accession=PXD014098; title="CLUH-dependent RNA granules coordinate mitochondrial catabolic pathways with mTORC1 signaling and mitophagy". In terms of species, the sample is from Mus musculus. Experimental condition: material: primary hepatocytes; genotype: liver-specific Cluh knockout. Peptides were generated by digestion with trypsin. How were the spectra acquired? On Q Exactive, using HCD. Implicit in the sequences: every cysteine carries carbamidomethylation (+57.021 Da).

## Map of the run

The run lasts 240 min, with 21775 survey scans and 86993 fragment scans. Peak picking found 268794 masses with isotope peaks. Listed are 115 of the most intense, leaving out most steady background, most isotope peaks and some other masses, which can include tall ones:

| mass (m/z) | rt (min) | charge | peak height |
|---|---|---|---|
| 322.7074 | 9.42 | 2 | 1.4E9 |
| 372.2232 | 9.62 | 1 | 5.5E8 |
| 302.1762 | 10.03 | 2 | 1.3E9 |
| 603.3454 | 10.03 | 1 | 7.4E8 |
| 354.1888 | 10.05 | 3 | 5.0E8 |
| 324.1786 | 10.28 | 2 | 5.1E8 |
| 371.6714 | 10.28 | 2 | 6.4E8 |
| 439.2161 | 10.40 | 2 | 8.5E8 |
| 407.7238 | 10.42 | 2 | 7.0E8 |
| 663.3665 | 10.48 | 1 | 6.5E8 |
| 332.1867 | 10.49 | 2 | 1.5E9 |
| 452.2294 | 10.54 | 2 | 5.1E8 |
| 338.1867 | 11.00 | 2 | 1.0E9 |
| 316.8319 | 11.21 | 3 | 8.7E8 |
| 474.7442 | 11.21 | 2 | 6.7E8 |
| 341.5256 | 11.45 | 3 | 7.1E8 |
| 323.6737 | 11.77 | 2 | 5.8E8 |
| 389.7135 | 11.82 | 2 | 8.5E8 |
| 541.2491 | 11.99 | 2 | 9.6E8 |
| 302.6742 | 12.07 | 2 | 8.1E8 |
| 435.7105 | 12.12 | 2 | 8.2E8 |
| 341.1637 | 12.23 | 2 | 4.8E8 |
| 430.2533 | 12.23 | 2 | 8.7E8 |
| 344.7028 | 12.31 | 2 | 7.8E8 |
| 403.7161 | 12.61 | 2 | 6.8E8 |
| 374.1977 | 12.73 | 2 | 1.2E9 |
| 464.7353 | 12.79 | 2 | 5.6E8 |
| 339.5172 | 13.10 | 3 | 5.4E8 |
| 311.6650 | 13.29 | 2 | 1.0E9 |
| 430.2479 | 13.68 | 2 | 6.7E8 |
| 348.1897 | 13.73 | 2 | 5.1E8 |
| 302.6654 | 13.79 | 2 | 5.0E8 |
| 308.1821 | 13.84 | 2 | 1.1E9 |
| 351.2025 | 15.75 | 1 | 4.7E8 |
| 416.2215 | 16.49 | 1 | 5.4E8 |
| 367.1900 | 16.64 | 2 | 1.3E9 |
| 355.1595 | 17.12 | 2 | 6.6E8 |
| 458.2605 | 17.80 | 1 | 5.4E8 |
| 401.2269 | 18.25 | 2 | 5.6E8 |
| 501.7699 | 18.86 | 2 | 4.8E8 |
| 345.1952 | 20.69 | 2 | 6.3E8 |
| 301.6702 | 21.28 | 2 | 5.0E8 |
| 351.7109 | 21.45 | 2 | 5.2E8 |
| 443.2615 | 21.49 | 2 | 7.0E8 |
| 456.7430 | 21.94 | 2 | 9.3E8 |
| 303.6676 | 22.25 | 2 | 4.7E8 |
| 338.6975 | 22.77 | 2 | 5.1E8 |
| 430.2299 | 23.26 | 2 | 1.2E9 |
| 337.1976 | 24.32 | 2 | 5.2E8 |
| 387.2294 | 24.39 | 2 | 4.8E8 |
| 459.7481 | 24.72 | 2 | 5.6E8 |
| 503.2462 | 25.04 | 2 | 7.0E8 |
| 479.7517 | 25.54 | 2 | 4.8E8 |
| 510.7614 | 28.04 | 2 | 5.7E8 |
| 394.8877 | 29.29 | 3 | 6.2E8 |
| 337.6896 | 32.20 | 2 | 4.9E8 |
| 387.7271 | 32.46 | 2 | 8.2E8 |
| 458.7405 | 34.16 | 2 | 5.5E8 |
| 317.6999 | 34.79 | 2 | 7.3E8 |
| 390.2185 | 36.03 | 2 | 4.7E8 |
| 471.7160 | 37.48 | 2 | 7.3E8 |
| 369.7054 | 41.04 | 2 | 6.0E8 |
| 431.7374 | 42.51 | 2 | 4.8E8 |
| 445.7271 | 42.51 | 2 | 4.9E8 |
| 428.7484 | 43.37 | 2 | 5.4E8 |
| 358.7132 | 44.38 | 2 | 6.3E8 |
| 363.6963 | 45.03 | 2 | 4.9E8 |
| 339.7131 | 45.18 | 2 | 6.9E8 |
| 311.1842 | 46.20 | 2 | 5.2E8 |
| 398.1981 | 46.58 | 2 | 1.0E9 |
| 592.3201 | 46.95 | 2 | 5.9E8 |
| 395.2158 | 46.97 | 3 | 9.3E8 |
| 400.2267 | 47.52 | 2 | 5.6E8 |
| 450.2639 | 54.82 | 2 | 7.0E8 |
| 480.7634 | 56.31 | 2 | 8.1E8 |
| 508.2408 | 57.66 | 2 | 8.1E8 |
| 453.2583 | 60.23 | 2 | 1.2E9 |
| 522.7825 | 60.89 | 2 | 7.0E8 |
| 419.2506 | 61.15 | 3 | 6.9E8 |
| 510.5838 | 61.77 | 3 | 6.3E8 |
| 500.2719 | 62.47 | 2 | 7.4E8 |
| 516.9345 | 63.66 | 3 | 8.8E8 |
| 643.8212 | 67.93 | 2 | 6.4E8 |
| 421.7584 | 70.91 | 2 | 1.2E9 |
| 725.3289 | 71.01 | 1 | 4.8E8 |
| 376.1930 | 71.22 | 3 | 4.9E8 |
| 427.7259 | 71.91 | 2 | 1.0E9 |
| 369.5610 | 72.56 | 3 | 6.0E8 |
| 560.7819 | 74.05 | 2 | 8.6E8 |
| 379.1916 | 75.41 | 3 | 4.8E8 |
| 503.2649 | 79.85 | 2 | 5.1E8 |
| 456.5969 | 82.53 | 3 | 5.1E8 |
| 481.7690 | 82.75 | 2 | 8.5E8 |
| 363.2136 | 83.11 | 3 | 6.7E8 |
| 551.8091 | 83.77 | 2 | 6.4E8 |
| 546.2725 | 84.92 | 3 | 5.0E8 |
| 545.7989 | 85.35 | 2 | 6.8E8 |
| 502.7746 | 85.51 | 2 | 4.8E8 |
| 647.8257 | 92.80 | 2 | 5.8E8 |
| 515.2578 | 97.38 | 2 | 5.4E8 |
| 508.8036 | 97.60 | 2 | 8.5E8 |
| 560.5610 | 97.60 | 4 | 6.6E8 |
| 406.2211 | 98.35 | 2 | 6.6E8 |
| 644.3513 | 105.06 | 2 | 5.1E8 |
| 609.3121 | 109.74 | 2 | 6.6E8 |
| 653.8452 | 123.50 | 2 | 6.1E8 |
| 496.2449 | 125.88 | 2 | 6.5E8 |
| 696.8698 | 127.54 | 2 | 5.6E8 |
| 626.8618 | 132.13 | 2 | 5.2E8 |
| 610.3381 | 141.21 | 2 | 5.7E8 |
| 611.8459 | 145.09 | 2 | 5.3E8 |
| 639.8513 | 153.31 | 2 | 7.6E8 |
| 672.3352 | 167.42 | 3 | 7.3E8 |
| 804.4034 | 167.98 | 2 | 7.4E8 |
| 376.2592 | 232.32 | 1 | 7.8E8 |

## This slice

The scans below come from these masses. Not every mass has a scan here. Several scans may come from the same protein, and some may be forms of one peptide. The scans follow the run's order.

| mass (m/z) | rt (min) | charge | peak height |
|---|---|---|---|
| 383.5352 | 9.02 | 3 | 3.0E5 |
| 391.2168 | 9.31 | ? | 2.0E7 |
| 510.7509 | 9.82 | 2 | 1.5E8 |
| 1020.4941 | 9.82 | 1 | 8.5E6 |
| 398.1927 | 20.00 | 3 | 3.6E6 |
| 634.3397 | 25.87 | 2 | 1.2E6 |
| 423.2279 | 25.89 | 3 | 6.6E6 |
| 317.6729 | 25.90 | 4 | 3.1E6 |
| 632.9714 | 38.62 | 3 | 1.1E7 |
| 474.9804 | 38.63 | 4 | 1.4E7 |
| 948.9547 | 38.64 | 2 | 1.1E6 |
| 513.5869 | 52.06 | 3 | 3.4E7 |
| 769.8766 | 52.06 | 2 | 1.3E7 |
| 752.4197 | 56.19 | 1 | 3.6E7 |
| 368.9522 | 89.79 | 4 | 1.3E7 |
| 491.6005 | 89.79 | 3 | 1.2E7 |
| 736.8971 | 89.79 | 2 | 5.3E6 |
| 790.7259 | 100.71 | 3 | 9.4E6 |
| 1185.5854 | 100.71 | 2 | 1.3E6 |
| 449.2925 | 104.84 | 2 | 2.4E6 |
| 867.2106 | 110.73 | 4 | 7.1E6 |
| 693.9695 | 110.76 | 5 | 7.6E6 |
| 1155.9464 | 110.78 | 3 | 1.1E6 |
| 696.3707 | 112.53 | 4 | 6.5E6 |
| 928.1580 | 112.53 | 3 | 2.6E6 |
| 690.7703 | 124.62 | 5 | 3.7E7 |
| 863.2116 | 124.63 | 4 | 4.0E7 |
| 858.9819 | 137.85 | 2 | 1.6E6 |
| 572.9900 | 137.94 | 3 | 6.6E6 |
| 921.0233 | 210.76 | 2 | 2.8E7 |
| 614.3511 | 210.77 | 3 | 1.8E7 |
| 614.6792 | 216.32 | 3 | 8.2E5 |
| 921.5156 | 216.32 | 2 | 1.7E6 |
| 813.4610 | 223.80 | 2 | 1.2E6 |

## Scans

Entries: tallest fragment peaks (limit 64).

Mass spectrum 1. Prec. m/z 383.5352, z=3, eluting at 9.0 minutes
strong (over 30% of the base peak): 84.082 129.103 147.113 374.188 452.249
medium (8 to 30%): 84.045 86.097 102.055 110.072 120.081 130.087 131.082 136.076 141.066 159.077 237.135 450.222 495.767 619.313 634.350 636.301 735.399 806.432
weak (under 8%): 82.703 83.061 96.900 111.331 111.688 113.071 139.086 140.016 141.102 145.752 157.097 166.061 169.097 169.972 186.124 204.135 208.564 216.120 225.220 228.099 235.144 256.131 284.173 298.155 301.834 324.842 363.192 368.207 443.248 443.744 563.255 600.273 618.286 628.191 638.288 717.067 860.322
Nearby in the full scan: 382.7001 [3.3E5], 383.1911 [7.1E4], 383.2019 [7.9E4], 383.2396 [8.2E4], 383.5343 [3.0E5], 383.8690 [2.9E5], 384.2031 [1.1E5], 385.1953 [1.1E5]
Fragment assignments:
m/z 84.045: Imm-Q-NH3
m/z 84.082: Imm-K-NH3
m/z 129.103: y1-H2O
m/z 130.087: y1-NH3
m/z 131.082: a2
m/z 141.066: b2-H2O
m/z 147.113: y1
m/z 159.077: b2
m/z 228.099: b3-H2O
m/z 256.131: SPA internal
m/z 301.834: y9+++
m/z 368.207: y7++
m/z 443.248: y9-H2O++
m/z 452.249: y9++
m/z 495.767: y10++
m/z 634.350: y6
m/z 735.399: y7
m/z 806.432: y8
Leading candidate: ASSPATSSQGKK [very strong, 99%]
Source protein: Ribosome-binding protein 1 (Rrbp1, Q99PL5)

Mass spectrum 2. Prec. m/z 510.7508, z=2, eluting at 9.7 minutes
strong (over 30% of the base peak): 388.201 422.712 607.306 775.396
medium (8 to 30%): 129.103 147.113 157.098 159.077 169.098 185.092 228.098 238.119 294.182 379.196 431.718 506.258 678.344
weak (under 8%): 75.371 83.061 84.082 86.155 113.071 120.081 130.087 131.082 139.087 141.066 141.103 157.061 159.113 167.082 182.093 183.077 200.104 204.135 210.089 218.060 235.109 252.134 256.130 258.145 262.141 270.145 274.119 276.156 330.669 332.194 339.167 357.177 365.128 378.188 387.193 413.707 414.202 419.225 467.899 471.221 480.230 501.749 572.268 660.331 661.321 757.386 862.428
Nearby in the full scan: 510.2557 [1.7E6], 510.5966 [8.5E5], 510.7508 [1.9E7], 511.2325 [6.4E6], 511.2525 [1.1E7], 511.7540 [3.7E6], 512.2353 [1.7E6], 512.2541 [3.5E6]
Relative to scan 1, the neutral mass is about 128.10 Da lighter. Shared peaks include scan 1's b2 and y1. Shifted by that mass, divided by the ion's charge: scan 1's y6 to 506.258 (y5 here), y7 to 607.306 (y6 here), y8 to 678.344 (y7 here), y9++ to 388.201 (y8++ here), y10++ to 431.718 (y9++ here).
Fragment assignments:
m/z 84.082: Imm-K-NH3
m/z 129.103: y1-H2O
m/z 130.087: y1-NH3
m/z 131.082: a2
m/z 141.066: b2-H2O
m/z 141.103: PA-CO internal
m/z 147.113: y1
m/z 157.098: SP-CO internal
m/z 159.077: b2
m/z 167.082: SP-H2O internal
m/z 169.098: PA internal
m/z 185.092: SP internal
m/z 204.135: y2
m/z 228.098: b3-H2O
m/z 238.119: SPA-H2O internal
m/z 252.134: PAT-H2O internal
m/z 256.130: SPA internal
m/z 270.145: PAT internal
m/z 330.669: y7-H2O++
m/z 332.194: y3
m/z 357.177: SPAT internal
m/z 379.196: y8-H2O++
m/z 388.201: y8++
m/z 414.202: b5
m/z 419.225: y4
m/z 422.712: y9-H2O++
m/z 431.718: y9++
m/z 501.749: precursor-H2O++
m/z 506.258: y5
m/z 572.268: PATSSQ internal
m/z 607.306: y6
m/z 660.331: y7-H2O
m/z 661.321: y7-NH3
m/z 678.344: y7
m/z 757.386: y8-H2O
m/z 775.396: y8
m/z 862.428: y9
Leading candidate: ASSPATSSQGK [very strong, 99%]
Source protein: Ribosome-binding protein 1 (Rrbp1, Q99PL5)

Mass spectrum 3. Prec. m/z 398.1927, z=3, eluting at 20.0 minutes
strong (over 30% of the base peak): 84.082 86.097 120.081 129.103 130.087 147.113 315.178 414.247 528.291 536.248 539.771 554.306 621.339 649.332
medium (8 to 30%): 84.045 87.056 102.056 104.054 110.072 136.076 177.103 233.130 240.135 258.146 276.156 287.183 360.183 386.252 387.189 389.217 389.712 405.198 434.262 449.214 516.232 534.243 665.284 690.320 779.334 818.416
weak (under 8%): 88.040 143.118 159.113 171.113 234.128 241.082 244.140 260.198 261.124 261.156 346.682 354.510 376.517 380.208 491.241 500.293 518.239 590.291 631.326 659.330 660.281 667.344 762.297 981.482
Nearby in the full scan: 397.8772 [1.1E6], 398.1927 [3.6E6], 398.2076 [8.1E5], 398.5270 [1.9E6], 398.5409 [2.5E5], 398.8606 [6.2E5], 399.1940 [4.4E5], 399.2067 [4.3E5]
Fragment assignments:
m/z 84.045: Imm-E-H2O
m/z 84.082: Imm-K-NH3
m/z 87.056: Imm-N
m/z 102.056: Imm-E
m/z 104.054: Imm-M
m/z 129.103: y1-H2O
m/z 130.087: y1-NH3
m/z 147.113: y1
m/z 244.140: b2
m/z 258.146: y2-H2O
m/z 276.156: y2
m/z 287.183: a3
m/z 315.178: b3
m/z 386.252: a4
m/z 387.189: y3-H2O
m/z 405.198: y3
m/z 414.247: b4
m/z 500.293: a5
m/z 516.232: y4-H2O
m/z 528.291: b5
m/z 534.243: y4
m/z 659.330: b6
m/z 665.284: y5
m/z 762.297: y6-NH3
m/z 779.334: y6
Leading candidate: RSAVNMEEEK [very strong, 99%]
Source protein: Alpha-mannosidase 2 (Man2a1, P27046)

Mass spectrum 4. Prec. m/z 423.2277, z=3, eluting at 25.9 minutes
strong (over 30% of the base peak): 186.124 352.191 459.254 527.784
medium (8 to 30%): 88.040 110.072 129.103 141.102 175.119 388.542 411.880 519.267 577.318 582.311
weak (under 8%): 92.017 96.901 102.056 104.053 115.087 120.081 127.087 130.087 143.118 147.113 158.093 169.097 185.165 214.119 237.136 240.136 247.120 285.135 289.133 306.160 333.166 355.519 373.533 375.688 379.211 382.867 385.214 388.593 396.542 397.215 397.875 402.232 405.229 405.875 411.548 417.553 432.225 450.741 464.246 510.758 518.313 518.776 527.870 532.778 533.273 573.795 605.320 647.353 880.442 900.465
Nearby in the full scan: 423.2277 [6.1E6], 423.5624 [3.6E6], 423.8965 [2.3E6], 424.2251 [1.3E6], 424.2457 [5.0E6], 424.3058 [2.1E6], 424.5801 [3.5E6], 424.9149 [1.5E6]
Fragment assignments:
m/z 102.056: Imm-E
m/z 104.053: Imm-M
m/z 110.072: Imm-H
m/z 158.093: y1-NH3
m/z 175.119: y1
m/z 186.124: a2
m/z 214.119: b2
m/z 237.136: VH internal
m/z 289.133: y2-NH3
m/z 306.160: y2
m/z 333.166: b3-H2O
m/z 352.191: y8+++
m/z 375.688: b6++
m/z 385.214: y9+++
m/z 402.232: y6++
m/z 405.229: y3
m/z 417.553: precursor-NH3+++
m/z 432.225: b7++
m/z 450.741: y7-NH3++
m/z 459.254: y7++
m/z 518.313: y4
m/z 518.776: y8-H2O++
m/z 519.267: y8-NH3++
m/z 527.784: y8++
m/z 577.318: y9++
m/z 647.353: y5
Leading candidate: NVHNREIVMR [very strong, 99%]
Source protein: Alpha-mannosidase 2 (Man2a1, P27046)

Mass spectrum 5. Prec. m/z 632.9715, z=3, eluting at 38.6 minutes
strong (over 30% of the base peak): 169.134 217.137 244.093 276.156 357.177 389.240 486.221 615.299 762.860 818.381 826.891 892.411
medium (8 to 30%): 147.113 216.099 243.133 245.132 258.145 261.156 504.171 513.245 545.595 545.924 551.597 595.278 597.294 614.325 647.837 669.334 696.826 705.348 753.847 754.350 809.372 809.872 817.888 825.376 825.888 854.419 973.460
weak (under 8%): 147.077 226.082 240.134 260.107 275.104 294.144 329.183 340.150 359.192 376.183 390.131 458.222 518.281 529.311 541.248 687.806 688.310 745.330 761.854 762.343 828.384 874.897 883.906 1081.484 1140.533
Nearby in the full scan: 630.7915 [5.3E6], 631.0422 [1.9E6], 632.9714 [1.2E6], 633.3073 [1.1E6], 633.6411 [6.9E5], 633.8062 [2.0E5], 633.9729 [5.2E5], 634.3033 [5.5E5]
Fragment assignments:
m/z 147.113: y1
m/z 216.099: QD-CO internal
m/z 217.137: a2
m/z 244.093: QD internal
m/z 245.132: b2
m/z 260.107: MQ internal
m/z 261.156: y2
m/z 376.183: y3
m/z 513.245: y4
m/z 551.597: y15+++
m/z 595.278: y5-NH3
m/z 647.837: y12++
m/z 669.334: y6
m/z 705.348: y13++
m/z 754.350: y14-NH3++
m/z 762.860: y14++
m/z 809.872: b15-H2O++
m/z 817.888: y15-H2O++
m/z 818.381: y15-NH3++
m/z 826.891: y15++
m/z 854.419: y8
m/z 883.906: y16-NH3++
m/z 892.411: y16++
Leading candidate: LMQDDNRGLGQGVHDNK [very strong, 99%]
Source protein: Alpha-mannosidase 2 (Man2a1, P27046)

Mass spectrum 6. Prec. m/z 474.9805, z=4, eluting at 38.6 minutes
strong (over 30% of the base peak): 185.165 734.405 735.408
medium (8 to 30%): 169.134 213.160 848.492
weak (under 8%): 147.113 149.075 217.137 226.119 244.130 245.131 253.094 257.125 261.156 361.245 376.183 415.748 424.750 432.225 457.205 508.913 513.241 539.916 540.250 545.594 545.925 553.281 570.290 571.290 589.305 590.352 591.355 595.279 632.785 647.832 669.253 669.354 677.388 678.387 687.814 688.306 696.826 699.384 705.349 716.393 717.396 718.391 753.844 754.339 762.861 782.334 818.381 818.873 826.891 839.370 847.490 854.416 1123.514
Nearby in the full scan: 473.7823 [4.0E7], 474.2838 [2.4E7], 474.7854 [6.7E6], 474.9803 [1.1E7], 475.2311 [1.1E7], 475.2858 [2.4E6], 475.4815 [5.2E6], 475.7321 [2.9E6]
The same neutral mass as scan 5, at another charge and at about the same time. Shared peaks include that scan's y2, y3, y4, y8, y12++, y13++, y14++ and y15++.
Fragment assignments:
m/z 147.113: y1
m/z 217.137: a2
m/z 244.130: y2-NH3
m/z 245.131: b2
m/z 257.125: y4++
m/z 261.156: y2
m/z 376.183: y3
m/z 432.225: y12+++
m/z 508.913: y14+++
m/z 513.241: y4
m/z 595.279: y16+++
m/z 647.832: y12++
m/z 696.826: y13-NH3++
m/z 705.349: y13++
m/z 754.339: y14-NH3++
m/z 762.861: y14++
m/z 818.381: y15-NH3++
m/z 818.873: b15++
m/z 826.891: y15++
m/z 854.416: y8
Leading candidate: LMQDDNRGLGQGVHDNK [strong, 90%]
Source protein: Alpha-mannosidase 2 (Man2a1, P27046)
Probably co-isolated: VIGSTQTIK (2+), giving b2 213.160, y3 361.245, y5 590.352, y6 677.388, y7 734.405, y8 847.490

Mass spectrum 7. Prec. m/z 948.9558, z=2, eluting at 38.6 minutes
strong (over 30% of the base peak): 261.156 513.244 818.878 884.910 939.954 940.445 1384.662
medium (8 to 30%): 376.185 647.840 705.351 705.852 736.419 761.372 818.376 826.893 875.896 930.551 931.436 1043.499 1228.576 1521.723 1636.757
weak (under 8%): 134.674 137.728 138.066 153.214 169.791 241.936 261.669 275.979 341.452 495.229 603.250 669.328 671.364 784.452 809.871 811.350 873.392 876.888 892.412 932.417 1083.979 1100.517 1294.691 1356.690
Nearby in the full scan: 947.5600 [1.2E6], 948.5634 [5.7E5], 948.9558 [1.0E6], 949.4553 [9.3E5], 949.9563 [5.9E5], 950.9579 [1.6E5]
The same neutral mass as scan 6, at another charge and at about the same time. Recurring here: scan 6's b15++, y2, y3, y4, y12++, y13++ and y15++.
Fragment assignments:
m/z 261.156: y2
m/z 376.185: y3
m/z 495.229: y4-H2O
m/z 513.244: y4
m/z 603.250: b5
m/z 647.840: y12++
m/z 669.328: y6
m/z 705.351: y13++
m/z 705.852: y13++ isotope
m/z 761.372: b14++
m/z 809.871: b15-H2O++
m/z 818.376: y15-NH3++
m/z 818.878: b15++
m/z 826.893: y15++
m/z 873.392: b7
m/z 875.896: b16++
m/z 892.412: y16++
m/z 939.954: precursor-H2O++
m/z 940.445: precursor-NH3++
m/z 1043.499: b9
m/z 1100.517: b10
m/z 1228.576: b11
m/z 1384.662: b13
m/z 1521.723: b14
m/z 1636.757: b15
Leading candidate: LMQDDNRGLGQGVHDNK [very strong, 99%]
Source protein: Alpha-mannosidase 2 (Man2a1, P27046)

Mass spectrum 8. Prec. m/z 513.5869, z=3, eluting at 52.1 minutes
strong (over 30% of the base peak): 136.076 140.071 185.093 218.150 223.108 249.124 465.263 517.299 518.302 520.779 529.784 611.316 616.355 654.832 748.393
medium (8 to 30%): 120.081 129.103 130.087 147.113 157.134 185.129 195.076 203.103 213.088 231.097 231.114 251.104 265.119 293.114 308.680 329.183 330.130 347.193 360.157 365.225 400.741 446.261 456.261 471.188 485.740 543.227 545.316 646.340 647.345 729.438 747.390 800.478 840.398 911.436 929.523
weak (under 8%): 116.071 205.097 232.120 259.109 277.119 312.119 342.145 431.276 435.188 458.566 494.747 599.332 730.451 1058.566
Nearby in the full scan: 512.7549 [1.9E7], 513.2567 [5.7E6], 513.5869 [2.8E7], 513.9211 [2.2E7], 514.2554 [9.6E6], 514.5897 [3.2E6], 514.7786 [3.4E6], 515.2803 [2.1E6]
Fragment assignments:
m/z 129.103: y1-H2O
m/z 130.087: y1-NH3
m/z 136.076: Imm-Y
m/z 147.113: y1
m/z 157.134: AL-CO internal
m/z 185.129: AL internal
m/z 203.103: a2
m/z 213.088: b2-H2O
m/z 223.108: SY-CO internal
m/z 231.097: b2
m/z 251.104: SY internal
m/z 265.119: YE-CO internal
m/z 293.114: YE internal
m/z 308.680: y5++
m/z 312.119: EEA-H2O internal
m/z 330.130: EEA internal
m/z 365.225: y6++
m/z 400.741: y7++
m/z 431.276: y3
m/z 456.261: y8-H2O++
m/z 465.263: y8++
m/z 520.779: y9-H2O++
m/z 529.784: y9++
m/z 545.316: y4
m/z 599.332: y5-NH3
m/z 611.316: y10++
m/z 616.355: y5
m/z 654.832: y11++
m/z 729.438: y6
m/z 800.478: y7
m/z 929.523: y8
m/z 1058.566: y9
Leading candidate: ETSYEEALANQRK [very strong, 99%]
Source protein: Ribosome-binding protein 1 (Rrbp1, Q99PL5)
Probably co-isolated: EFTEAVEAK (2+), giving y2 218.150, b2 277.119, y3 347.193, y4 446.261, y5 517.299, y6 646.340, y7 747.390

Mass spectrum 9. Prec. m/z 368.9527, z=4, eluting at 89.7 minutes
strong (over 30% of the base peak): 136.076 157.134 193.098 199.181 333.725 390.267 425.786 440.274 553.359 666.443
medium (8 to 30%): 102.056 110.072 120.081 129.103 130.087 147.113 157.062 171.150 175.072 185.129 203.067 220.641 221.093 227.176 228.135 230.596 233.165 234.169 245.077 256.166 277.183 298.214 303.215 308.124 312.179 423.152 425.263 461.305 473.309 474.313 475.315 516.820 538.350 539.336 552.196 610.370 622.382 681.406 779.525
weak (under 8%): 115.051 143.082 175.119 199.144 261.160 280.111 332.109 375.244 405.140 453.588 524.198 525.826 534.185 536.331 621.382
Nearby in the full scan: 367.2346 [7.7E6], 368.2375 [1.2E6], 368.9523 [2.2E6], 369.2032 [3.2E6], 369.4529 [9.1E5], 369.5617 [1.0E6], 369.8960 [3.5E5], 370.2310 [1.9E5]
Fragment assignments:
m/z 102.056: Imm-E
m/z 110.072: Imm-H
m/z 129.103: y1-H2O
m/z 130.087: y1-NH3
m/z 136.076: Imm-Y
m/z 143.082: AA internal
m/z 147.113: y1
m/z 157.134: AL-CO internal
m/z 175.072: SD-CO internal
m/z 185.129: AL internal
m/z 193.098: a2
m/z 199.181: LI-CO internal
m/z 203.067: SD internal
m/z 220.641: y3++
m/z 221.093: b2
m/z 227.176: LI internal
m/z 245.077: DE internal
m/z 256.166: AAL internal
m/z 277.183: y4++
m/z 298.214: ALI internal
m/z 303.215: y2
m/z 308.124: b3
m/z 332.109: SDE internal
m/z 333.725: y5++
m/z 390.267: y6++
m/z 405.140: b4-H2O
m/z 423.152: b4
m/z 425.786: y7++
m/z 440.274: y3
m/z 461.305: y8++
m/z 516.820: y9-H2O++
m/z 524.198: a5
m/z 525.826: y9++
m/z 534.185: b5-H2O
m/z 536.331: y4-NH3
m/z 552.196: b5
m/z 553.359: y4
m/z 666.443: y5
m/z 779.525: y6
Leading candidate: GYSDEAALILHRK [very strong, 99%]
Source protein: Alpha-mannosidase 2 (Man2a1, P27046)

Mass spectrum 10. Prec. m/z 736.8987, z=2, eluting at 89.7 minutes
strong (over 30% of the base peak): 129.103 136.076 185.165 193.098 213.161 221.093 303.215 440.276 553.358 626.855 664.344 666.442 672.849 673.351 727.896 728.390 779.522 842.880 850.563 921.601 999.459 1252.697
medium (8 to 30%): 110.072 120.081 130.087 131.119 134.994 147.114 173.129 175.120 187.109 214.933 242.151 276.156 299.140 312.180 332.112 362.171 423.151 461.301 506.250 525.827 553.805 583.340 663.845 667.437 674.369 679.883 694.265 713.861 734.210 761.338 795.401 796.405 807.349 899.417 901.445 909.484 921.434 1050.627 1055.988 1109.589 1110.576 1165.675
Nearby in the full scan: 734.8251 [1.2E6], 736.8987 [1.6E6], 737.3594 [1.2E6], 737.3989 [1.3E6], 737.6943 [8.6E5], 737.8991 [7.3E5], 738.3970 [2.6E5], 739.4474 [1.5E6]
The same neutral mass as scan 9, in a different charge state and at about the same time. The peaks in common include scan 9's y1, y2, y3, y4, y5, y6, y8++ and y9++.
Fragment assignments:
m/z 110.072: Imm-H
m/z 129.103: y1-H2O
m/z 130.087: y1-NH3
m/z 136.076: Imm-Y
m/z 147.114: y1
m/z 193.098: a2
m/z 221.093: b2
m/z 303.215: y2
m/z 332.112: SDE internal
m/z 423.151: b4
m/z 440.276: y3
m/z 461.301: y8++
m/z 525.827: y9++
m/z 553.358: y4
m/z 583.340: y10++
m/z 626.855: y11++
m/z 663.845: b12++
m/z 666.442: y5
m/z 694.265: b7
m/z 727.896: precursor-H2O++
m/z 728.390: precursor-NH3++
m/z 779.522: y6
m/z 807.349: b8
m/z 850.563: y7
m/z 921.601: y8
m/z 1050.627: y9
m/z 1165.675: y10
m/z 1252.697: y11
Leading candidate: GYSDEAALILHRK [very strong, 99%]
Source protein: Alpha-mannosidase 2 (Man2a1, P27046)

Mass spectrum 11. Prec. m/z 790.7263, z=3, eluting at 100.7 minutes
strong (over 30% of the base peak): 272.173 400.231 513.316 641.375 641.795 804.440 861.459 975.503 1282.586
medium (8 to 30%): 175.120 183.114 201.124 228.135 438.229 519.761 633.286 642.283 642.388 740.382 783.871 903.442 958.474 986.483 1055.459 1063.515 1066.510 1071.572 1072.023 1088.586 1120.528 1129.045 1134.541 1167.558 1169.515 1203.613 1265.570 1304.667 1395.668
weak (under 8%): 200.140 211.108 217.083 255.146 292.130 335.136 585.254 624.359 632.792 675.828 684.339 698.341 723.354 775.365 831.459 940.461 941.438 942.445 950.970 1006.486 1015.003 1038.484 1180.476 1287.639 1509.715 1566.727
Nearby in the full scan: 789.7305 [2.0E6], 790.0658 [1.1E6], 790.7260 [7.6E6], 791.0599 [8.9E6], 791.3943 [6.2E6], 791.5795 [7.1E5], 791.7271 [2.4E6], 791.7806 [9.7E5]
Fragment assignments:
m/z 175.120: y1
m/z 200.140: a2
m/z 211.108: b2-NH3
m/z 217.083: TD internal
m/z 228.135: b2
m/z 255.146: y2-NH3
m/z 272.173: y2
m/z 292.130: YQ internal
m/z 335.136: NGY internal
m/z 400.231: y3
m/z 513.316: y4
m/z 632.792: b10-H2O++
m/z 633.286: b10-NH3++
m/z 641.375: y5
m/z 641.795: b10++
m/z 698.341: b11++
m/z 723.354: b6-NH3
m/z 740.382: b6
m/z 775.365: b13-NH3++
m/z 783.871: b13++
m/z 804.440: y6
m/z 861.459: y7
m/z 903.442: b7
m/z 950.970: y15++
m/z 958.474: y8-NH3
m/z 975.503: y8
m/z 1006.486: y16-NH3++
m/z 1015.003: y16++
m/z 1063.515: y17-NH3++
m/z 1066.510: b8
m/z 1072.023: y17++
m/z 1088.586: y9
m/z 1120.528: y18-NH3++
m/z 1129.045: y18++
m/z 1167.558: b9
m/z 1203.613: y10
m/z 1282.586: b10
m/z 1287.639: y11-NH3
m/z 1304.667: y11
m/z 1395.668: b11
m/z 1509.715: b12
m/z 1566.727: b13
Leading candidate: INNQNRYYTDLNGYQIQPR [very strong, 99%]
Source protein: Alpha-mannosidase 2 (Man2a1, P27046)

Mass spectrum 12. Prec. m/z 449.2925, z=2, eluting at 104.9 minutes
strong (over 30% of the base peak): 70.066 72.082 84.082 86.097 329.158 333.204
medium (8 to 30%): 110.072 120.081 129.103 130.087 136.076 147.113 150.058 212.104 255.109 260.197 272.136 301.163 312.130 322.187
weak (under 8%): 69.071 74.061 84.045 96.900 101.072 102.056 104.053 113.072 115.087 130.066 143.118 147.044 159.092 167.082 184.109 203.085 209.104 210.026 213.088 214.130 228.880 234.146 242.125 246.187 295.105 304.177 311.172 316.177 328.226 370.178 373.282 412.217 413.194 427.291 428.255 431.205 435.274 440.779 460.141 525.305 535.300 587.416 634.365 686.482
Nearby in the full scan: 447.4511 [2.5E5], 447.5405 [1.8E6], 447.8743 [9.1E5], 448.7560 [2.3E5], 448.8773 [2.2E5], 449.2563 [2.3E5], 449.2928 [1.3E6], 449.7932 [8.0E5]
Fragment assignments:
m/z 70.066: Imm-P
m/z 72.082: Imm-V
m/z 74.061: Imm-T
m/z 84.082: Imm-K-NH3
m/z 86.097: Imm-L/I
m/z 129.103: y1-H2O
m/z 130.087: y1-NH3
m/z 147.113: y1
m/z 184.109: a2
m/z 212.104: b2
m/z 260.197: y2
m/z 311.172: b3
m/z 328.226: TII internal
m/z 373.282: y3
m/z 412.217: b4
m/z 427.291: VTII internal
m/z 440.779: precursor-NH3++
m/z 525.305: b5
m/z 587.416: y5
m/z 686.482: y6
Leading candidate: PNVTIILK [very strong, 98%]
Source protein: Ribosome-binding protein 1 (Rrbp1, Q99PL5)

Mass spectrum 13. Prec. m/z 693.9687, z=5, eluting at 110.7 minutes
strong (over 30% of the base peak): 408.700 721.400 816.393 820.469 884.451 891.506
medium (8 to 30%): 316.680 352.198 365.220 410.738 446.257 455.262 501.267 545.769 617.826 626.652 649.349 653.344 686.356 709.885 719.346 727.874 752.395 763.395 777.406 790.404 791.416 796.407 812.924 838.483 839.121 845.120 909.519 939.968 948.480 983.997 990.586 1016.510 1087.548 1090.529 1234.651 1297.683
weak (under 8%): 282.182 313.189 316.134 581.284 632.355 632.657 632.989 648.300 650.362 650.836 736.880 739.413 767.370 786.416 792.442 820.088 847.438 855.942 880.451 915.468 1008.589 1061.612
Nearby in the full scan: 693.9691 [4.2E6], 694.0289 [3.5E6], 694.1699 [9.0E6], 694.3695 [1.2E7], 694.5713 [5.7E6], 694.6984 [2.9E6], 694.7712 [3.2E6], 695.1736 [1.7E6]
Fragment assignments:
m/z 282.182: PIA internal
m/z 316.134: PAM(ox) internal
m/z 408.700: y7++
m/z 410.738: b8-H2O++
m/z 446.257: b9-H2O++
m/z 455.262: b9++
m/z 501.267: y4
m/z 648.300: y5
m/z 649.349: y12++
m/z 650.362: b6-H2O
m/z 719.346: y6
m/z 721.400: b7-H2O
m/z 739.413: b7
m/z 752.395: y7-CH4SO
m/z 792.442: b16-NH3++
m/z 796.407: y23+++
m/z 816.393: y7
m/z 820.088: y24+++
m/z 820.469: b8-H2O
m/z 838.483: b8
m/z 891.506: b9-H2O
m/z 909.519: b9
m/z 915.468: y8
m/z 990.586: b10-H2O
m/z 1008.589: b10
m/z 1016.510: y9
m/z 1061.612: b11-H2O
m/z 1087.548: y10
m/z 1297.683: y12
Leading candidate: EPVRVSAVAVAPTSVHSSVGHTPIATVPAM(ox)PQEK [strong, 90%]
Source protein: Ribosome-binding protein 1 (Rrbp1, Q99PL5)

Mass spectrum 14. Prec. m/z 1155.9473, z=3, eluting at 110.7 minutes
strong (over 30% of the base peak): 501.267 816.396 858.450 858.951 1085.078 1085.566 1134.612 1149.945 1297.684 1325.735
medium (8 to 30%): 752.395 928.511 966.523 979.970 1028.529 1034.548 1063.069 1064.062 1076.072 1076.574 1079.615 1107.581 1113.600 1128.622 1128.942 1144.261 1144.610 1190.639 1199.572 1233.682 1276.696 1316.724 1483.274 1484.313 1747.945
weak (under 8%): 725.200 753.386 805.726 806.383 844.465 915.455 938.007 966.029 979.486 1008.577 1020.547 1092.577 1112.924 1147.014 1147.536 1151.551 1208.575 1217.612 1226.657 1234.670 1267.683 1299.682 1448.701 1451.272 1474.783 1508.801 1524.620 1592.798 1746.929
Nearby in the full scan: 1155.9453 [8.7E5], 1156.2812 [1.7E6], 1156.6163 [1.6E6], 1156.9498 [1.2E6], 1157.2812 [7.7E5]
The same neutral mass as scan 13, at another charge and at about the same time. Shared peaks include that scan's b10, y4, y7, y8 and y12.
Fragment assignments:
m/z 501.267: y4
m/z 752.395: y7-CH4SO
m/z 816.396: y7
m/z 844.465: b17++
m/z 915.455: y8
m/z 928.511: b19-H2O++
m/z 966.029: b20++
m/z 966.523: b20++ isotope
m/z 1008.577: b10
m/z 1034.548: b21++
m/z 1076.072: b22-H2O++
m/z 1076.574: b22-NH3++
m/z 1079.615: b11
m/z 1085.078: b22++
m/z 1112.924: y33+++
m/z 1134.612: precursor-CH4SO+++
m/z 1149.945: precursor-H2O+++
m/z 1233.682: y12-CH4SO
m/z 1267.683: b26-NH3++
m/z 1297.684: y12
m/z 1316.724: b27-H2O++
m/z 1325.735: b27++
m/z 1474.783: b30-NH3++
m/z 1483.274: b30++
m/z 1592.798: y15
Leading candidate: EPVRVSAVAVAPTSVHSSVGHTPIATVPAM(ox)PQEK [strong, 90%]
Source protein: Ribosome-binding protein 1 (Rrbp1, Q99PL5)

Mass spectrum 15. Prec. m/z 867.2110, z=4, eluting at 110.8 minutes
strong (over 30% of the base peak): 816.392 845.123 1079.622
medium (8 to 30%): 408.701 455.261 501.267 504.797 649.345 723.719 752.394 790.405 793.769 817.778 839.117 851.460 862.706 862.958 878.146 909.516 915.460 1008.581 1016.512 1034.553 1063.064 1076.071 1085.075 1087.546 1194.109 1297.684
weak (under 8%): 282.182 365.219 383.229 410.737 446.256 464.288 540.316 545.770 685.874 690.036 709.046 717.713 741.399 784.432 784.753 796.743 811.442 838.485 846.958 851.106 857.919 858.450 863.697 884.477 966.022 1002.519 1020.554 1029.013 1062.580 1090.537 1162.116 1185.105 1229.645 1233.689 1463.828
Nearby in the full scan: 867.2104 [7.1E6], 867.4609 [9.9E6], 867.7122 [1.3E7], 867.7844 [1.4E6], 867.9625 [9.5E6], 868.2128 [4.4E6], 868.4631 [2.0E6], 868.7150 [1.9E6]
Same neutral mass as scan 14, at another charge and at about the same time. The peaks in common include scan 14's b11, b20++, b21++, b22++, y4, y7, y8 and y12.
Fragment assignments:
m/z 282.182: PIA internal
m/z 383.229: TPIA internal
m/z 408.701: y7++
m/z 410.737: b8-H2O++
m/z 446.256: b9-H2O++
m/z 455.261: b9++
m/z 501.267: y4
m/z 504.797: b10++
m/z 540.316: b11++
m/z 649.345: y12++
m/z 690.036: b21+++
m/z 723.719: b22+++
m/z 752.394: y7-CH4SO
m/z 793.769: b24+++
m/z 816.392: y7
m/z 838.485: b8
m/z 851.460: y8-CH4SO
m/z 862.706: precursor-H2O++++
m/z 862.958: precursor-NH3++++
m/z 909.516: b9
m/z 915.460: y8
m/z 966.022: b20++
m/z 1008.581: b10
m/z 1016.512: y9
m/z 1034.553: b21++
m/z 1076.071: b22-H2O++
m/z 1079.622: b11
m/z 1085.075: b22++
m/z 1087.546: y10
m/z 1185.105: y23-H2O++
m/z 1194.109: y23++
m/z 1233.689: y12-CH4SO
m/z 1297.684: y12
m/z 1463.828: b15
Leading candidate: EPVRVSAVAVAPTSVHSSVGHTPIATVPAM(ox)PQEK [strong, 90%]
Source protein: Ribosome-binding protein 1 (Rrbp1, Q99PL5)

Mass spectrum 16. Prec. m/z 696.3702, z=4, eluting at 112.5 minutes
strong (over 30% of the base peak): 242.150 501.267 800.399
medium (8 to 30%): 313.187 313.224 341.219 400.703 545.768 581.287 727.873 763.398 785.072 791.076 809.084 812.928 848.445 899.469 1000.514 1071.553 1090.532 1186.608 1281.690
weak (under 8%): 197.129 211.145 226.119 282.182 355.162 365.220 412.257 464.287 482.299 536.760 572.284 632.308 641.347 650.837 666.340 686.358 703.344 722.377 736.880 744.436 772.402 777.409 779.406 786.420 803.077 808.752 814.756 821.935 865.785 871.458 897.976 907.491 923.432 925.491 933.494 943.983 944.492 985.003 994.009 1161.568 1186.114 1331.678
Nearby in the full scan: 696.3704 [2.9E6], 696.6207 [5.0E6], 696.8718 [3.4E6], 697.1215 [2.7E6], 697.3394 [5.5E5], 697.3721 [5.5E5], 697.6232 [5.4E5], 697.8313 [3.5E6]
Fragment assignments:
m/z 197.129: VP internal
m/z 211.145: PI internal
m/z 226.119: PQ internal
m/z 242.150: b3
m/z 282.182: PIA internal
m/z 313.224: a4
m/z 341.219: b4
m/z 355.162: PQE internal
m/z 400.703: y7++
m/z 412.257: b5
m/z 482.299: PIATV internal
m/z 501.267: y4
m/z 632.308: y5
m/z 641.347: y12++
m/z 703.344: y6
m/z 791.076: y23+++
m/z 800.399: y7
m/z 814.756: y24+++
m/z 871.458: y26+++
m/z 899.469: y8
m/z 933.494: b20-H2O++
m/z 985.003: y19-H2O++
m/z 994.009: y19++
m/z 1000.514: y9
m/z 1071.553: y10
m/z 1186.114: y23++
m/z 1186.608: y23++ isotope
m/z 1281.690: y12
Leading candidate: AVAVAPTSVHSSVGHTPIATVPAMPQEK [very strong, 99%]
Source protein: Ribosome-binding protein 1 (Rrbp1, Q99PL5)

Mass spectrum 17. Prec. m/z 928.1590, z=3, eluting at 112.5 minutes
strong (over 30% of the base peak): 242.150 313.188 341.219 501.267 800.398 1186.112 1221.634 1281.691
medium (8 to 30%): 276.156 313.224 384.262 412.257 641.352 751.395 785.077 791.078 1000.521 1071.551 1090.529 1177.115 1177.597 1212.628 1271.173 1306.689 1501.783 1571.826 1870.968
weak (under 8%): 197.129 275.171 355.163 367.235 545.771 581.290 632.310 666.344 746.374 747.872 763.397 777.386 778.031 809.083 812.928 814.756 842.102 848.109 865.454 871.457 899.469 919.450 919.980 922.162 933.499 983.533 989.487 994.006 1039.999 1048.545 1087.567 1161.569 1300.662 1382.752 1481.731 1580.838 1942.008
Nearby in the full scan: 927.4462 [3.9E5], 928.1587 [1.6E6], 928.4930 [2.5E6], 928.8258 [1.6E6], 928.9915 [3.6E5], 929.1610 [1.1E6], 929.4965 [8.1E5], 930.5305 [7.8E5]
The same neutral mass as scan 16, at another charge and at about the same time. The peaks in common include scan 16's y8, y9, y10, y12, y12++, y19++, y23++ and y26+++.
Fragment assignments:
m/z 197.129: VP internal
m/z 242.150: b3
m/z 276.156: y2
m/z 313.224: a4
m/z 341.219: b4
m/z 355.163: PQE internal
m/z 384.262: a5
m/z 412.257: b5
m/z 501.267: y4
m/z 632.310: y5
m/z 641.352: y12++
m/z 751.395: b16++
m/z 800.398: y7
m/z 871.457: y26+++
m/z 899.469: y8
m/z 922.162: precursor-H2O+++
m/z 994.006: y19++
m/z 1000.521: y9
m/z 1071.551: y10
m/z 1177.115: y23-H2O++
m/z 1177.597: y23-NH3++
m/z 1186.112: y23++
m/z 1212.628: y24-H2O++
m/z 1221.634: y24++
m/z 1271.173: y25++
m/z 1281.691: y12
m/z 1306.689: y26++
m/z 1382.752: y13
m/z 1501.783: b16
m/z 1580.838: b17-H2O
Leading candidate: AVAVAPTSVHSSVGHTPIATVPAMPQEK [very strong, 99%]
Source protein: Ribosome-binding protein 1 (Rrbp1, Q99PL5)

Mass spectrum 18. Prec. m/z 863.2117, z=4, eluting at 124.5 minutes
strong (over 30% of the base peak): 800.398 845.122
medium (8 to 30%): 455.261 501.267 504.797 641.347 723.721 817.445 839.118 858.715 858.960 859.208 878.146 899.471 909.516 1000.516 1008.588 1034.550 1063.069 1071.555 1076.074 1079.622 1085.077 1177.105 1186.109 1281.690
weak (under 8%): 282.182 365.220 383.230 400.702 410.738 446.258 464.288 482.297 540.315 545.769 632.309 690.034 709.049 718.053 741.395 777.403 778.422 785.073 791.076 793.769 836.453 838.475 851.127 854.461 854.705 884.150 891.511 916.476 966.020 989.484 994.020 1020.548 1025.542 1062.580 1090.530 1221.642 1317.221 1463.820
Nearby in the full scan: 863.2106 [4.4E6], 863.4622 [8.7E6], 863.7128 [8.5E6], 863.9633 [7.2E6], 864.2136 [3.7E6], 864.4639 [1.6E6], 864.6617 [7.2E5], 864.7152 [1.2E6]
Against scan 13, this peptide measures about 15.99 Da lighter. The peaks in common include scan 13's b8, b9, b9++, b10 and y4. Moved by the same mass, divided by the ion's charge: that scan's y5 to 632.309, y7 to 800.398, y7++ to 400.702, y8 to 899.471, y9 to 1000.516.
Fragment assignments:
m/z 282.182: PIA internal
m/z 383.230: TPIA internal
m/z 400.702: y7++
m/z 410.738: b8-H2O++
m/z 446.258: b9-H2O++
m/z 455.261: b9++
m/z 482.297: PIATV internal
m/z 501.267: y4
m/z 504.797: b10++
m/z 540.315: b11++
m/z 632.309: y5
m/z 641.347: y12++
m/z 690.034: b21+++
m/z 723.721: b22+++
m/z 791.076: y23+++
m/z 793.769: b24+++
m/z 800.398: y7
m/z 817.445: b25+++
m/z 838.475: b8
m/z 851.127: b26+++
m/z 858.715: precursor-H2O++++
m/z 858.960: precursor-NH3++++
m/z 859.208: precursor-NH3++++ isotope
m/z 884.150: b27+++
m/z 891.511: b9-H2O
m/z 899.471: y8
m/z 909.516: b9
m/z 916.476: y18-H2O++
m/z 966.020: b20++
m/z 1000.516: y9
m/z 1008.588: b10
m/z 1025.542: b21-H2O++
m/z 1034.550: b21++
m/z 1071.555: y10
m/z 1076.074: b22-H2O++
m/z 1079.622: b11
m/z 1085.077: b22++
m/z 1177.105: y23-H2O++
m/z 1186.109: y23++
m/z 1281.690: y12
m/z 1317.221: b27-NH3++
m/z 1463.820: b15
Leading candidate: EPVRVSAVAVAPTSVHSSVGHTPIATVPAMPQEK [strong, 90%]
Source protein: Ribosome-binding protein 1 (Rrbp1, Q99PL5)

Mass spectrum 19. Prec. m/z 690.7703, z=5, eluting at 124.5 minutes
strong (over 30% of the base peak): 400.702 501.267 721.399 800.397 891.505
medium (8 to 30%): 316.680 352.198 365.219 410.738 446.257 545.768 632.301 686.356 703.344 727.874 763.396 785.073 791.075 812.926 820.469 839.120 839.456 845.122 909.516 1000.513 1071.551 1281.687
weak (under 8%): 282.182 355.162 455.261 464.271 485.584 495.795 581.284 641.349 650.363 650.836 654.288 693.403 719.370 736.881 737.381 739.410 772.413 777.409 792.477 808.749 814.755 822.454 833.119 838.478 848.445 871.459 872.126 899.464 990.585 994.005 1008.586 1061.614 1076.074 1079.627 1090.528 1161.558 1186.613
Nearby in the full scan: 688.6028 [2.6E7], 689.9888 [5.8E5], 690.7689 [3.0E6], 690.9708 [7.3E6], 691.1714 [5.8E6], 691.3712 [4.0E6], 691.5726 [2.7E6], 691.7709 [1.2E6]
Same neutral mass as scan 18, at another charge and at about the same time. Shared peaks include scan 18's y7, y7++, y8, y9, y10, y12, y12++ and y23+++.
Fragment assignments:
m/z 282.182: PIA internal
m/z 355.162: PQE internal
m/z 400.702: y7++
m/z 410.738: b8-H2O++
m/z 446.257: b9-H2O++
m/z 455.261: b9++
m/z 495.795: b10-H2O++
m/z 501.267: y4
m/z 632.301: y5
m/z 641.349: y12++
m/z 650.363: b6-H2O
m/z 654.288: PAMPQE internal
m/z 703.344: y6
m/z 721.399: b7-H2O
m/z 739.410: b7
m/z 791.075: y23+++
m/z 800.397: y7
m/z 814.755: y24+++
m/z 820.469: b8-H2O
m/z 838.478: b8
m/z 871.459: y26+++
m/z 891.505: b9-H2O
m/z 899.464: y8
m/z 909.516: b9
m/z 994.005: y19++
m/z 1000.513: y9
m/z 1008.586: b10
m/z 1061.614: b11-H2O
m/z 1071.551: y10
m/z 1076.074: b22-H2O++
m/z 1079.627: b11
m/z 1281.687: y12
Leading candidate: EPVRVSAVAVAPTSVHSSVGHTPIATVPAMPQEK [strong, 90%]
Source protein: Ribosome-binding protein 1 (Rrbp1, Q99PL5)

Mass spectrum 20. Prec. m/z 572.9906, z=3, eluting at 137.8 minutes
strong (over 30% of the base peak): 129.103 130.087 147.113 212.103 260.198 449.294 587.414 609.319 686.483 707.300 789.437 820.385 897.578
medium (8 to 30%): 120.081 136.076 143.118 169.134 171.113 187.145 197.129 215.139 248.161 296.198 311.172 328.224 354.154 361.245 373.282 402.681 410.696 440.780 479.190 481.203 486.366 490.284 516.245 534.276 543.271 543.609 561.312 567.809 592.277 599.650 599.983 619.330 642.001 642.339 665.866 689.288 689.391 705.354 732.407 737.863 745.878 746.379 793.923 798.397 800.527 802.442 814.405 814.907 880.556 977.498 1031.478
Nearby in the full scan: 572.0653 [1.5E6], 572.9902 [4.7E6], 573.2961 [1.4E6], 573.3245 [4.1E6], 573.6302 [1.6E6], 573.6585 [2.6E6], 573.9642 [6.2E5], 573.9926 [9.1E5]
Relative to scan 12, the neutral mass is about 819.38 Da heavier. The peaks in common include that scan's y1, y2, y3, y5 and y6. Moved by the same mass: that scan's b2 to 1031.478 (b9 here).
Fragment assignments:
m/z 129.103: y1-H2O
m/z 130.087: y1-NH3
m/z 147.113: y1
m/z 187.145: y3++
m/z 197.129: TI-H2O internal
m/z 212.103: PN internal
m/z 215.139: TI internal
m/z 260.198: y2
m/z 311.172: PNV internal
m/z 328.224: TII internal
m/z 373.282: y3
m/z 410.696: b7++
m/z 440.780: y8-NH3++
m/z 449.294: y8++
m/z 479.190: PEHD internal
m/z 481.203: HDLD internal
m/z 486.366: y4
m/z 516.245: b9++
m/z 587.414: y5
m/z 592.277: b5
m/z 686.483: y6
m/z 689.391: y12++
m/z 705.354: b6
m/z 707.300: PEHDLD internal
m/z 793.923: y14-NH3++
m/z 800.527: y7
m/z 802.442: y14++
m/z 820.385: b7
m/z 880.556: y8-NH3
m/z 897.578: y8
m/z 1031.478: b9
Leading candidate: IPEHDLDPNVTIILK [very strong, 99%]
Source protein: Ribosome-binding protein 1 (Rrbp1, Q99PL5)
Probably co-isolated: VAGALAEEGMGLEEITK (3+), giving b2 171.113, y2 248.161, y3 361.245, y5 619.330, y7 789.437, b9 798.397, y9 977.498

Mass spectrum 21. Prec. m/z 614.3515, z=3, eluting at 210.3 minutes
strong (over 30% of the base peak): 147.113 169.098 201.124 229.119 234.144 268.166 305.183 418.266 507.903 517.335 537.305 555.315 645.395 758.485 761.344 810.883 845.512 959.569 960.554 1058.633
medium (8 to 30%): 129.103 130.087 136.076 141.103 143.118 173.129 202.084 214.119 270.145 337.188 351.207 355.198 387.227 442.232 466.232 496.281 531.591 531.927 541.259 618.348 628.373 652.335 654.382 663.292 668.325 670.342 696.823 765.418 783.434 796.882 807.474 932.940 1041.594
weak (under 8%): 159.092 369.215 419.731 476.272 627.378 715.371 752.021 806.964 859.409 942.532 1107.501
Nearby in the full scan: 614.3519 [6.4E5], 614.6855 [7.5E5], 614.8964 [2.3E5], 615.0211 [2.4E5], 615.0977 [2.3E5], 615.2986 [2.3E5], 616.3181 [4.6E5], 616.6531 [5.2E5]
Fragment assignments:
m/z 129.103: y1-H2O
m/z 130.087: y1-NH3
m/z 141.103: PA-CO internal
m/z 147.113: y1
m/z 169.098: PA internal
m/z 201.124: a2
m/z 202.084: NS internal
m/z 214.119: VN internal
m/z 229.119: b2
m/z 234.144: y2
m/z 268.166: PAV internal
m/z 305.183: y3
m/z 355.198: PAVS internal
m/z 387.227: VSSI internal
m/z 418.266: y4
m/z 442.232: PAVSS internal
m/z 496.281: b5
m/z 517.335: y5
m/z 555.315: PAVSSI internal
m/z 627.378: y6-H2O
m/z 628.373: y6-NH3
m/z 645.395: y6
m/z 652.335: b7-H2O
m/z 670.342: b7
m/z 758.485: y7
m/z 765.418: b8-H2O
m/z 783.434: b8
m/z 806.964: y16++
m/z 845.512: y8
m/z 942.532: y9-NH3
m/z 959.569: y9
m/z 1041.594: y10-NH3
m/z 1058.633: y10
Leading candidate: VEPAVSSIVNSIQVLASK [very strong, 99%]
Source protein: Ribosome-binding protein 1 (Rrbp1, Q99PL5)

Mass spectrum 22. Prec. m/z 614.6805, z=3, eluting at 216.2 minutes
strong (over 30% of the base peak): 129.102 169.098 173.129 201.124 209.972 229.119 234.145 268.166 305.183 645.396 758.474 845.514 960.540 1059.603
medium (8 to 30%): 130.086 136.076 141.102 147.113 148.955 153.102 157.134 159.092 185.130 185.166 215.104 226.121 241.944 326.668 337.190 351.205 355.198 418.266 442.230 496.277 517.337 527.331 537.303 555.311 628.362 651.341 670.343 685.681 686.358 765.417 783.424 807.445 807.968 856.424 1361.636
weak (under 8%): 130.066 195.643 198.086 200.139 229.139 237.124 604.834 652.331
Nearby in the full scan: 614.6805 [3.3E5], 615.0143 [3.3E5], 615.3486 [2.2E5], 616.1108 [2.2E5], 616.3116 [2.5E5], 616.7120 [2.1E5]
Relative to scan 21, the neutral mass is about 0.99 Da heavier. The peaks in common include that scan's y1, y2, y3, y4, y5, y6, y7 and y8. Moved by the same mass: scan 21's y9 to 960.540, y10 to 1059.603.
Fragment assignments:
m/z 129.102: y1-H2O
m/z 130.086: y1-NH3
m/z 141.102: PA-CO internal
m/z 147.113: y1
m/z 157.134: LA-CO internal
m/z 169.098: PA internal
m/z 185.130: LA internal
m/z 201.124: a2
m/z 215.104: VN(deam) internal
m/z 229.119: b2
m/z 234.145: y2
m/z 268.166: PAV internal
m/z 305.183: y3
m/z 355.198: PAVS internal
m/z 418.266: y4
m/z 442.230: PAVSS internal
m/z 496.277: b5
m/z 517.337: y5
m/z 555.311: PAVSSI internal
m/z 628.362: y6-NH3
m/z 645.396: y6
m/z 652.331: b7-H2O
m/z 670.343: b7
m/z 758.474: y7
m/z 765.417: b8-H2O
m/z 783.424: b8
m/z 845.514: y8
m/z 960.540: y9
m/z 1059.603: y10
Leading candidate: VEPAVSSIVN(deam)SIQVLASK [very strong, 99%]
Source protein: Ribosome-binding protein 1 (Rrbp1, Q99PL5)

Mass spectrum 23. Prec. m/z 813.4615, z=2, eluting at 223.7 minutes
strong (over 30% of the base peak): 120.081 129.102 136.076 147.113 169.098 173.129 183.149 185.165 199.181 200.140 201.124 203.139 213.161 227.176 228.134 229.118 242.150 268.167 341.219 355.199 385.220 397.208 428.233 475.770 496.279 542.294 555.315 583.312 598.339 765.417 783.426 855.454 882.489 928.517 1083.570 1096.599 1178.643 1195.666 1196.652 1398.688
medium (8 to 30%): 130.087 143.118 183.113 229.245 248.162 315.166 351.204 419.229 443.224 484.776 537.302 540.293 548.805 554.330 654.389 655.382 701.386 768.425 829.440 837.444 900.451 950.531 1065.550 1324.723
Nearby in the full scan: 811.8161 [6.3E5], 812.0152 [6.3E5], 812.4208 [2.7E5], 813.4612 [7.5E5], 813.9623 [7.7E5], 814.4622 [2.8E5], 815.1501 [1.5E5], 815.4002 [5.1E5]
Compared with scan 21, the neutral mass is about 215.12 Da lighter. Recurring here: scan 21's b2, b5 and b8. Moved by the same mass: scan 21's y4 to 203.139 (y2 here).
Fragment assignments:
m/z 201.124: a2
m/z 203.139: y2
m/z 229.118: b2
m/z 268.167: PAV internal
m/z 315.166: NSI internal
m/z 341.219: IQV internal
m/z 355.199: PAVS internal
m/z 397.208: b4
m/z 443.224: NSIQ internal
m/z 496.279: b5
m/z 555.315: a6
m/z 583.312: b6
m/z 765.417: b8-H2O
m/z 783.426: b8
m/z 882.489: b9
m/z 1065.550: b11-H2O
m/z 1083.570: b11
m/z 1178.643: b12-H2O
m/z 1196.652: b12
m/z 1324.723: b13
Leading candidate: VEPAVSSIVNSIQVLA [very strong, 99%]
Source protein: Ribosome-binding protein 1 (Rrbp1, Q99PL5)

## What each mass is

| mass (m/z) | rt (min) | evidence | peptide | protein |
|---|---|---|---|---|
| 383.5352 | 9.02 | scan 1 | ASSPATSSQGKK | Rrbp1 |
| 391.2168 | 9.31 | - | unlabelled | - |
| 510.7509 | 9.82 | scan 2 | ASSPATSSQGK | Rrbp1 |
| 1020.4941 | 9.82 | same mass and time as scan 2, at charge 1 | ASSPATSSQGK | Rrbp1 |
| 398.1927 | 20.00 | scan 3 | RSAVNMEEEK | Man2a1 |
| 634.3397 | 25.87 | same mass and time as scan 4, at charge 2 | NVHNREIVMR | Man2a1 |
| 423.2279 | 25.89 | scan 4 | NVHNREIVMR | Man2a1 |
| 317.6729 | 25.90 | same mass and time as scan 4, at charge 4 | NVHNREIVMR | Man2a1 |
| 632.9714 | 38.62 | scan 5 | LMQDDNRGLGQGVHDNK | Man2a1 |
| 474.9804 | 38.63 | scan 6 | LMQDDNRGLGQGVHDNK | Man2a1 |
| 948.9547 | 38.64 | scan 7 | LMQDDNRGLGQGVHDNK | Man2a1 |
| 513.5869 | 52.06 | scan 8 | ETSYEEALANQRK | Rrbp1 |
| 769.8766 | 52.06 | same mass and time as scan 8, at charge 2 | ETSYEEALANQRK | Rrbp1 |
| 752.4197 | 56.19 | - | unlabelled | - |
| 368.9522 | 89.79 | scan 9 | GYSDEAALILHRK | Man2a1 |
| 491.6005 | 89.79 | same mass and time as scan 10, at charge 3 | GYSDEAALILHRK | Man2a1 |
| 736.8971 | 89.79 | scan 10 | GYSDEAALILHRK | Man2a1 |
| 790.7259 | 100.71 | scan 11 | INNQNRYYTDLNGYQIQPR | Man2a1 |
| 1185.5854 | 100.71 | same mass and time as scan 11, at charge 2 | INNQNRYYTDLNGYQIQPR | Man2a1 |
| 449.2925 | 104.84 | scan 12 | PNVTIILK | Rrbp1 |
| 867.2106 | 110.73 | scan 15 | EPVRVSAVAVAPTSVHSSVGHTPIATVPAM(ox)PQEK | Rrbp1 |
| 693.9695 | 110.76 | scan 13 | EPVRVSAVAVAPTSVHSSVGHTPIATVPAM(ox)PQEK | Rrbp1 |
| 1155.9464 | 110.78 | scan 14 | EPVRVSAVAVAPTSVHSSVGHTPIATVPAM(ox)PQEK | Rrbp1 |
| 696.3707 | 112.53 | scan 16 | AVAVAPTSVHSSVGHTPIATVPAMPQEK | Rrbp1 |
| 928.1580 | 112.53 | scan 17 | AVAVAPTSVHSSVGHTPIATVPAMPQEK | Rrbp1 |
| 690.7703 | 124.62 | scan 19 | EPVRVSAVAVAPTSVHSSVGHTPIATVPAMPQEK | Rrbp1 |
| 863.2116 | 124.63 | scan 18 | EPVRVSAVAVAPTSVHSSVGHTPIATVPAMPQEK | Rrbp1 |
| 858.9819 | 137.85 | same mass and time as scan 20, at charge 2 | IPEHDLDPNVTIILK | Rrbp1 |
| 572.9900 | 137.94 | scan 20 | IPEHDLDPNVTIILK | Rrbp1 |
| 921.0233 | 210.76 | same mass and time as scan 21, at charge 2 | VEPAVSSIVNSIQVLASK | Rrbp1 |
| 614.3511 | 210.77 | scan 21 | VEPAVSSIVNSIQVLASK | Rrbp1 |
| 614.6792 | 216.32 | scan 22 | VEPAVSSIVN(deam)SIQVLASK | Rrbp1 |
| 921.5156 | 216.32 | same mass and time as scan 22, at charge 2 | VEPAVSSIVN(deam)SIQVLASK | Rrbp1 |
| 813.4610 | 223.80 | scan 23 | VEPAVSSIVNSIQVLA | Rrbp1 |

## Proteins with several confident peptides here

- Scans 1, 2, 8, 12, 13, 14, 15, 16, 17, 18, 19, 20, 21, 22 and 23: 9 peptides of Ribosome-binding protein 1 (Rrbp1, Q99PL5). These scans cover residues 35-47, 83-131, 149-166 and 189-200 of its 1605 residues.
- Scans 3, 4, 5, 6, 7, 9, 10 and 11: 5 peptides of Alpha-mannosidase 2 (Man2a1, P27046). These scans cover residues 873-882, 887-905, 959-975, 988-997 and 1065-1077 of its 1150 residues.